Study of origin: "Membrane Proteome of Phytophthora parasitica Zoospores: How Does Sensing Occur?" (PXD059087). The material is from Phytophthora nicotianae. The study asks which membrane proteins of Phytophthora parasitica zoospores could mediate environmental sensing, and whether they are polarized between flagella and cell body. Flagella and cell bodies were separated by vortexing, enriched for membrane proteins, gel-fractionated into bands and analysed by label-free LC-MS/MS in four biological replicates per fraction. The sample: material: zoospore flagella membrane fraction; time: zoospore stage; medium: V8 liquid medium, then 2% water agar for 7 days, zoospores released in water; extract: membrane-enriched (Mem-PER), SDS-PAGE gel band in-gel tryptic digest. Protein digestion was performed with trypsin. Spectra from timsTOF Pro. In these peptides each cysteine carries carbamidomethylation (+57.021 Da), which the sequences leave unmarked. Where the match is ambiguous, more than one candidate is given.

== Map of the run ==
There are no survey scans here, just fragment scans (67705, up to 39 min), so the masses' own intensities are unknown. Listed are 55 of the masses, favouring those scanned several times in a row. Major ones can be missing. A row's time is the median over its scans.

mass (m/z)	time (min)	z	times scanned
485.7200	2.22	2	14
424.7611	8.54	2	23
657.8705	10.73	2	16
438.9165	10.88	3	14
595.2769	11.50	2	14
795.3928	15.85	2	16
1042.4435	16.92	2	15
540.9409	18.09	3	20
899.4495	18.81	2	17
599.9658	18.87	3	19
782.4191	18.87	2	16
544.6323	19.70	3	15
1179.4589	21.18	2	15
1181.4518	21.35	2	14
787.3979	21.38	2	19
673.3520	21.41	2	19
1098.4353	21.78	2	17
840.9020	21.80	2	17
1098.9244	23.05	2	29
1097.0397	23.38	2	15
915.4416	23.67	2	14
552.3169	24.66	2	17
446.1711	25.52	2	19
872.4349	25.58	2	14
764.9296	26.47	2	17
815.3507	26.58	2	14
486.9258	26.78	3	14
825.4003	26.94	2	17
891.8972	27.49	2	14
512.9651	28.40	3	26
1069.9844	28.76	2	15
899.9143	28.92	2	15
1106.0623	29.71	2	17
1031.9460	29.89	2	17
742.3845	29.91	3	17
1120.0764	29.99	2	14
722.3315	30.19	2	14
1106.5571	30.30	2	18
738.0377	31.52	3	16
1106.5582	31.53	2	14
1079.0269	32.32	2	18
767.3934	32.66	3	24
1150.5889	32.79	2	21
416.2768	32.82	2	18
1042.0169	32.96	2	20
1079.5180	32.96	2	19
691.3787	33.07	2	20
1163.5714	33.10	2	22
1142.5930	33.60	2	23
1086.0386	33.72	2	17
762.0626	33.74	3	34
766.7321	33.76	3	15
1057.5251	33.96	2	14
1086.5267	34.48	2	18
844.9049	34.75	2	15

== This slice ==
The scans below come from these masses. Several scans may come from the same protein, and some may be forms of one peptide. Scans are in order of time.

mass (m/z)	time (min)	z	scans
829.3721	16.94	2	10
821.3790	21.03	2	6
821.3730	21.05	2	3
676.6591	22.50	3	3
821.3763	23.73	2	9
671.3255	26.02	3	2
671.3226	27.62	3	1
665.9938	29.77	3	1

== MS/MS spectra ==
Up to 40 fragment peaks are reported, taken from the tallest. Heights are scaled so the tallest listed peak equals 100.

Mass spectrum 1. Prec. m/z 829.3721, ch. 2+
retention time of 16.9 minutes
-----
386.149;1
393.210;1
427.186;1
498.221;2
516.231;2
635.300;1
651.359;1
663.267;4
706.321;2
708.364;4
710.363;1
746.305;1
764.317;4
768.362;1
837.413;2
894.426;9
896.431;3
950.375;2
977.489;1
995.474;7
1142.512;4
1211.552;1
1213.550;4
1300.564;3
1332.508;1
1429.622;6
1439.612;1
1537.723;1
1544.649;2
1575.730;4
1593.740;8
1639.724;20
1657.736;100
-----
Peak assignments: 708.364 (y(6)); 837.413 (y(7)); 894.426 (y(8)); 995.474 (y(9)); 1142.512 (y(10)); 1213.550 (y(11)); 1300.564 (y(12)); 1429.622 (y(13)); 1544.649 (y(14)); 516.231 (b(5)); 663.267 (b(6)); 764.317 (b(7)); 950.375 (b(9)); 427.186 (b(4)-H2O); 498.221 (b(5)-H2O); 746.305 (b(7)-H2O); 1657.736 (p)
ID: LDESAM[Oxidation]TGESDLM[Oxidation]VK
Match confidence: very strong, 99%
From: Calcium-transporting ATPase (AM587_10007130, A0A0W8DZR8)

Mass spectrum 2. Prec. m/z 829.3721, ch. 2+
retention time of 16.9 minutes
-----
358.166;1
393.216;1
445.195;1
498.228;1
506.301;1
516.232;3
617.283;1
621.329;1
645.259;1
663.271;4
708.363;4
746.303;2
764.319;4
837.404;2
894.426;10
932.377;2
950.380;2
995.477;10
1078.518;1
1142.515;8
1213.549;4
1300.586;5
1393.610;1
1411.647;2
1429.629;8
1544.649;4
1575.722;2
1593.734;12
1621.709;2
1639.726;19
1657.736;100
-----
Same precursor as scan 1 and at about the same time. The peaks in common include that scan's y(7), y(8), y(9), y(10), y(11), y(12), y(13) and y(14).
Peak assignments: 393.216 (y(3)); 506.301 (y(4)); 621.329 (y(5)); 708.363 (y(6)); 837.404 (y(7)); 894.426 (y(8)); 995.477 (y(9)); 1142.515 (y(10)); 1213.549 (y(11)); 1300.586 (y(12)); 1429.629 (y(13)); 1544.649 (y(14)); 358.166 (b(3)); 445.195 (b(4)); 516.232 (b(5)); 663.271 (b(6)); 764.319 (b(7)); 950.380 (b(9)); 1078.518 (y(10)-CH4SO); 498.228 (b(5)-H2O); 645.259 (b(6)-H2O); 746.303 (b(7)-H2O); 932.377 (b(9)-H2O); 1657.736 (p)
ID: LDESAM[Oxidation]TGESDLM[Oxidation]VK
Match confidence: very strong, 99%
From: Calcium-transporting ATPase (AM587_10007130, A0A0W8DZR8)

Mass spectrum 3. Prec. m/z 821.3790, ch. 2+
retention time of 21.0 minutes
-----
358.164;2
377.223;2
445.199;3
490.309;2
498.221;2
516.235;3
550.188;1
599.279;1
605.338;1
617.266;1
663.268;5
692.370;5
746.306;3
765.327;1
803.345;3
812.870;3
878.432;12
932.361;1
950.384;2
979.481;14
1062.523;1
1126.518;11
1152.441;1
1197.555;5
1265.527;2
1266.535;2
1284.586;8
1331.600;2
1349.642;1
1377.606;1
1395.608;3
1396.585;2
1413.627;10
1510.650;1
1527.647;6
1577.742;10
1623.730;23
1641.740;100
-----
Relative to scan 1, the neutral mass is about 15.99 Da lighter. The peaks in common include that scan's b(5), b(6) and b(9). Shifted by that mass: that scan's y(6) to 692.370, y(8) to 878.432, y(9) to 979.481, y(10) to 1126.518, y(11) to 1197.555.
Peak assignments: 377.223 (y(3)); 490.309 (y(4)); 605.338 (y(5)); 692.370 (y(6)); 878.432 (y(8)); 979.481 (y(9)); 1126.518 (y(10)); 1197.555 (y(11)); 599.279 (y(11)²⁺); 1284.586 (y(12)); 1413.627 (y(13)); 358.164 (b(3)); 445.199 (b(4)); 516.235 (b(5)); 663.268 (b(6)); 950.384 (b(9)); 1152.441 (b(11)); 1265.527 (b(12)); 1062.523 (y(10)-CH4SO); 1395.608 (y(13)-H2O); 1510.650 (y(14)-H2O); 498.221 (b(5)-H2O); 746.306 (b(7)-H2O); 932.361 (b(9)-H2O); 812.870 (p-NH3²⁺); 1641.740 (p); 1266.535 (b(12) iso1)
ID: LDESAM[Oxidation]TGESDLMVK
Match confidence: very strong, 99%
From: Calcium-transporting ATPase (AM587_10007130, A0A0W8DZR8)

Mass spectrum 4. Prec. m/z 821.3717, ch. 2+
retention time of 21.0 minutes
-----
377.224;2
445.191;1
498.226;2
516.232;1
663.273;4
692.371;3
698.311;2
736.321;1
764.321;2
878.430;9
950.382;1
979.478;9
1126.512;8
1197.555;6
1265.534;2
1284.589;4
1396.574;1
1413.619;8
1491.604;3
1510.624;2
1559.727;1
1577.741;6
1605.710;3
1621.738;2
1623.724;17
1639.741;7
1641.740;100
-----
Same precursor as scan 3 and at about the same time. Recurring here: that scan's y(3), y(6), y(8), y(9), y(10), y(11), y(12) and y(13).
Peak assignments: 377.224 (y(3)); 692.371 (y(6)); 878.430 (y(8)); 979.478 (y(9)); 1126.512 (y(10)); 1197.555 (y(11)); 1284.589 (y(12)); 1413.619 (y(13)); 445.191 (b(4)); 516.232 (b(5)); 663.273 (b(6)); 764.321 (b(7)); 950.382 (b(9)); 1265.534 (b(12)); 1396.574 (b(13)); 698.311 (y(13)-H2O²⁺); 1510.624 (y(14)-H2O); 498.226 (b(5)-H2O); 736.321 (a(7)); 1641.740 (p)
ID: LDESAM[Oxidation]TGESDLMVK
Match confidence: very strong, 99%
From: Calcium-transporting ATPase (AM587_10007130, A0A0W8DZR8)

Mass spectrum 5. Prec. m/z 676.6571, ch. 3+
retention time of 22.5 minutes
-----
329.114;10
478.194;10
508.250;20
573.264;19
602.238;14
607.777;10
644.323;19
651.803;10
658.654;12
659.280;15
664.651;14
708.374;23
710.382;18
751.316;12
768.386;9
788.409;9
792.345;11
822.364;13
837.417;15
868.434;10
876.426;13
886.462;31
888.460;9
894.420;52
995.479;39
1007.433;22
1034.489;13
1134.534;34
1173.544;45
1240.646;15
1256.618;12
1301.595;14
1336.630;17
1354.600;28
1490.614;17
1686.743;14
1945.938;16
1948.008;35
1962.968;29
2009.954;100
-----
Relative to scan 1, this peptide measures about 370.22 Da heavier. Shared peaks include scan 1's y(6), y(7), y(8) and y(9). Moved by the same mass: that scan's b(5) to 886.462 (b(8) here), b(7) to 1134.534 (b(10) here).
Peak assignments: 708.374 (y(6)); 837.417 (y(7)); 894.420 (y(8)); 995.479 (y(9)); 886.462 (b(8)); 1134.534 (b(10)); 876.426 (y(8)-H2O); 710.382 (b(6)-H2O); 868.434 (b(8)-H2O); 508.250 (b(9)-H2O²⁺); 1173.544 (b(11)-H2O); 1256.618 (b(12)-CH4SO); 651.803 (b(12)-H2O²⁺)
ID: ELKLDESAM[Oxidation]TGESDLM[Oxidation]VK
Match confidence: weak, 60%
Next best: other - weak, 40%
From: Calcium-transporting ATPase (AM587_10007130, A0A0W8DZR8), if the peptide is right

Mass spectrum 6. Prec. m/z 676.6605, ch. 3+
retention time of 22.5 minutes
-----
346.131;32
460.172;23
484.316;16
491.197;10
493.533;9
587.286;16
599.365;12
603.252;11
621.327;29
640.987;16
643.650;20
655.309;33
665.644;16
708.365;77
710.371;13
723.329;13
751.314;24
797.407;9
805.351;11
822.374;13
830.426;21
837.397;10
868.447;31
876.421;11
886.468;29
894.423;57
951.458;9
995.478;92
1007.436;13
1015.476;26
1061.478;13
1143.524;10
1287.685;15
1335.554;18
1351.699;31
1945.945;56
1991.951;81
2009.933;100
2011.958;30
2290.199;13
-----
Relative to scan 1, this peptide measures about 370.23 Da heavier. Recurring here: scan 1's y(6), y(7), y(8) and y(9). Shifted by that mass: that scan's b(5) to 886.468 (b(8) here).
Peak assignments: 621.327 (y(5)); 708.365 (y(6)); 837.397 (y(7)); 894.423 (y(8)); 995.478 (y(9)); 484.316 (b(4)); 886.468 (b(8)); 830.426 (y(8)-CH4SO); 876.421 (y(8)-H2O); 710.371 (b(6)-H2O); 797.407 (b(7)-H2O); 868.447 (b(8)-H2O); 1015.476 (b(9)-H2O); 587.286 (b(11)-H2O²⁺)
ID: ELKLDESAM[Oxidation]TGESDLM[Oxidation]VK
Match confidence: strong, 90%
From: Calcium-transporting ATPase (AM587_10007130, A0A0W8DZR8)

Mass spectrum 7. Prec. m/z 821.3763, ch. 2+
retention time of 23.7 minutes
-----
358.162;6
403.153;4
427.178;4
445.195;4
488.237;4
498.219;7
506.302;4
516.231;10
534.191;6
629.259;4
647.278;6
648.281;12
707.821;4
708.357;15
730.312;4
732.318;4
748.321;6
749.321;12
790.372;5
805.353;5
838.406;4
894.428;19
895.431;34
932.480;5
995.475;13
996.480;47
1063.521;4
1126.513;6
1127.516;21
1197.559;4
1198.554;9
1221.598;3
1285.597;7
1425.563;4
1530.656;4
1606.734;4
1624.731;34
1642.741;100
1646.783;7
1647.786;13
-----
The same precursor as scan 3, but 3 min later. A modification may sit on another residue here, which would move the fragments between the two sites. The peaks in common include that scan's b(3), b(4), b(5), y(10) and y(11).
Peak assignments: 506.302 (y(4)); 708.357 (y(6)); 894.428 (y(8)); 995.475 (y(9)); 1126.513 (y(10)); 1197.559 (y(11)); 358.162 (b(3)); 445.195 (b(4)); 516.231 (b(5)); 647.278 (b(6)); 748.321 (b(7)); 498.219 (b(5)-H2O); 629.259 (b(6)-H2O); 730.312 (b(7)-H2O); 488.237 (a(5))
ID: LDESAMTGESDLM[Oxidation]VK
Match confidence: very strong, 99%
From: Calcium-transporting ATPase (AM587_10007130, A0A0W8DZR8)

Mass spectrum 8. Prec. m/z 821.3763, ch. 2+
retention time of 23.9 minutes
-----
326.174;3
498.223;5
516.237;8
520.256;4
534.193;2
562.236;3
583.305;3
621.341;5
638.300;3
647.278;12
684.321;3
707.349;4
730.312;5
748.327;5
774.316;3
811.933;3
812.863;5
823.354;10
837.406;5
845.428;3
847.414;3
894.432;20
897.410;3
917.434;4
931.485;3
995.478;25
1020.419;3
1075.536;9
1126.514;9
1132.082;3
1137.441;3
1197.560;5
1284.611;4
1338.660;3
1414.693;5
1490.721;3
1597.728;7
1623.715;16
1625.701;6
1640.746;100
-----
Same precursor as scan 7 and at about the same time. Recurring here: scan 7's b(5), b(6), b(7), y(8), y(9), y(10) and y(11).
Peak assignments: 621.341 (y(5)); 837.406 (y(7)); 894.432 (y(8)); 995.478 (y(9)); 1126.514 (y(10)); 1197.560 (y(11)); 1284.611 (y(12)); 516.237 (b(5)); 647.278 (b(6)); 748.327 (b(7)); 931.485 (y(9)-CH4SO); 498.223 (b(5)-H2O); 730.312 (b(7)-H2O); 812.863 (p-NH3²⁺)
ID: LDESAMTGESDLM[Oxidation]VK
Match confidence: strong, 90%
From: Calcium-transporting ATPase (AM587_10007130, A0A0W8DZR8)

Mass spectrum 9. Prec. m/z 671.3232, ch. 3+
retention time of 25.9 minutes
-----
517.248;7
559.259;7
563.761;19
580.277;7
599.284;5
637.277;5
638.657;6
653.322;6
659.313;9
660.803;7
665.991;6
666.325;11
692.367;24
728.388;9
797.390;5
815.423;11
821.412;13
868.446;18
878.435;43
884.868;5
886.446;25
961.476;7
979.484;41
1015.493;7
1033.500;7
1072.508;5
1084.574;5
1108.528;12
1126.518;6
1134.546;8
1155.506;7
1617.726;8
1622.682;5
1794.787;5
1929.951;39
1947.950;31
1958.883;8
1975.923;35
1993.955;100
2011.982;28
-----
Against scan 3, the neutral mass is about 370.20 Da heavier. Shared peaks include scan 3's y(6), y(8), y(9), y(10) and y(11)²⁺. Moved by the same mass: scan 3's b(5) to 886.446 (b(8) here).
Peak assignments: 692.367 (y(6)); 821.412 (y(7)); 878.435 (y(8)); 979.484 (y(9)); 1126.518 (y(10)); 563.761 (y(10)²⁺); 599.284 (y(11)²⁺); 728.388 (b(6)); 815.423 (b(7)); 886.446 (b(8)); 1033.500 (b(9)); 517.248 (b(9)²⁺); 1134.546 (b(10)); 660.803 (b(12)²⁺); 961.476 (y(9)-H2O); 1108.528 (y(10)-H2O); 868.446 (b(8)-H2O); 1015.493 (b(9)-H2O); 559.259 (b(10)-NH3²⁺); 1617.726 (b(15)-H2O); 2011.982 (p)
ID: ELKLDESAM[Oxidation]TGESDLMVK
Match confidence: strong, 90%
From: Calcium-transporting ATPase (AM587_10007130, A0A0W8DZR8)

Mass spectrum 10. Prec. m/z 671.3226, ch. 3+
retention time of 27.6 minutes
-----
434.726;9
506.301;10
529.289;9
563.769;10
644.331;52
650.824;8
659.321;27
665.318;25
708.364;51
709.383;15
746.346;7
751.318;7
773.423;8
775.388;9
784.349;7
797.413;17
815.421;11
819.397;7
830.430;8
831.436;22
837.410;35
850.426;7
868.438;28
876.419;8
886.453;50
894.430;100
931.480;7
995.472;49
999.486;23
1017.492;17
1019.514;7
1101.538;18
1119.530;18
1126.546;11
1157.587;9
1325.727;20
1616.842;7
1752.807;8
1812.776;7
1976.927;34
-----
The same precursor as scan 9, but 2 min later. A modification may sit on another residue here, which would move the fragments between the two sites. Recurring here: that scan's b(7), b(8) and y(10)²⁺.
Peak assignments: 506.301 (y(4)); 708.364 (y(6)); 837.410 (y(7)); 894.430 (y(8)); 995.472 (y(9)); 563.769 (y(10)²⁺); 815.421 (b(7)); 886.453 (b(8)); 1017.492 (b(9)); 819.397 (y(7)-H2O); 830.430 (y(8)-CH4SO); 876.419 (y(8)-H2O); 931.480 (y(9)-CH4SO); 1752.807 (y(16)-NH3); 797.413 (b(7)-H2O); 868.438 (b(8)-H2O); 434.726 (b(8)-H2O²⁺); 999.486 (b(9)-H2O); 1101.538 (b(10)-NH3); 665.318 (p-H2O³⁺)
ID: ELKLDESAMTGESDLM[Oxidation]VK
Match confidence: strong, 90%
From: Calcium-transporting ATPase (AM587_10007130, A0A0W8DZR8)

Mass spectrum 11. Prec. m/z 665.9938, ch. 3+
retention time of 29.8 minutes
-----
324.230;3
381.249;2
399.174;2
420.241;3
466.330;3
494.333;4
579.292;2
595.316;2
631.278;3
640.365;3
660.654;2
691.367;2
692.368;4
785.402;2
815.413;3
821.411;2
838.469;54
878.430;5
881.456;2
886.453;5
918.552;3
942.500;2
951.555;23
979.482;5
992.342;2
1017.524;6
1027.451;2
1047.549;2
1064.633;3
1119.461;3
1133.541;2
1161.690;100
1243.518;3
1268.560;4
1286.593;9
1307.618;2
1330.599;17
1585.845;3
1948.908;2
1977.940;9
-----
Compared with scan 10, the neutral mass is about 15.99 Da lighter. The peaks in common include that scan's b(7) and b(8). Shifted by that mass: scan 10's y(6) to 692.368, y(7) to 821.411, y(8) to 878.430, y(9) to 979.482.
Peak assignments: 692.368 (y(6)); 821.411 (y(7)); 878.430 (y(8)); 979.482 (y(9)); 815.413 (b(7)); 886.453 (b(8)); 1286.593 (b(12)-H2O)
ID: ELKLDESAMTGESDLMVK
Match confidence: strong, 90%
From: Calcium-transporting ATPase (AM587_10007130, A0A0W8DZR8)
Probable co-eluting peptide: AVPILPTEAPVPK (2+, m/z 666.40): 381.249 (b(4)); 494.333 (b(5)); 640.365 (y(6)); 838.469 (y(8)); 951.555 (y(9)); 1064.633 (y(10)); 1161.690 (y(11))

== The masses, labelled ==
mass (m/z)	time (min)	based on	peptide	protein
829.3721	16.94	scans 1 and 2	LDESAM[Oxidation]TGESDLM[Oxidation]VK	Calcium-transporting ATPase (A0A0W8DZR8)
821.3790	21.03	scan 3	LDESAM[Oxidation]TGESDLMVK	Calcium-transporting ATPase (A0A0W8DZR8)
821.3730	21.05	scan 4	LDESAM[Oxidation]TGESDLMVK	Calcium-transporting ATPase (A0A0W8DZR8)
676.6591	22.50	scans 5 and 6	ELKLDESAM[Oxidation]TGESDLM[Oxidation]VK	Calcium-transporting ATPase (A0A0W8DZR8)
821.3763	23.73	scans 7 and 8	LDESAMTGESDLM[Oxidation]VK	Calcium-transporting ATPase (A0A0W8DZR8)
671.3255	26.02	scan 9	ELKLDESAM[Oxidation]TGESDLMVK	Calcium-transporting ATPase (A0A0W8DZR8)
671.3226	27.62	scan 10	ELKLDESAMTGESDLM[Oxidation]VK	Calcium-transporting ATPase (A0A0W8DZR8)
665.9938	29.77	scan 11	ELKLDESAMTGESDLMVK	Calcium-transporting ATPase (A0A0W8DZR8)

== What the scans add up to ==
- Scans 1, 2, 3, 4, 6, 7, 8, 9, 10 and 11: 2 peptides of Calcium-transporting ATPase (AM587_10007130, A0A0W8DZR8). These scans cover residues 202-219 of its 1048 residues. Scan 5 may belong here too.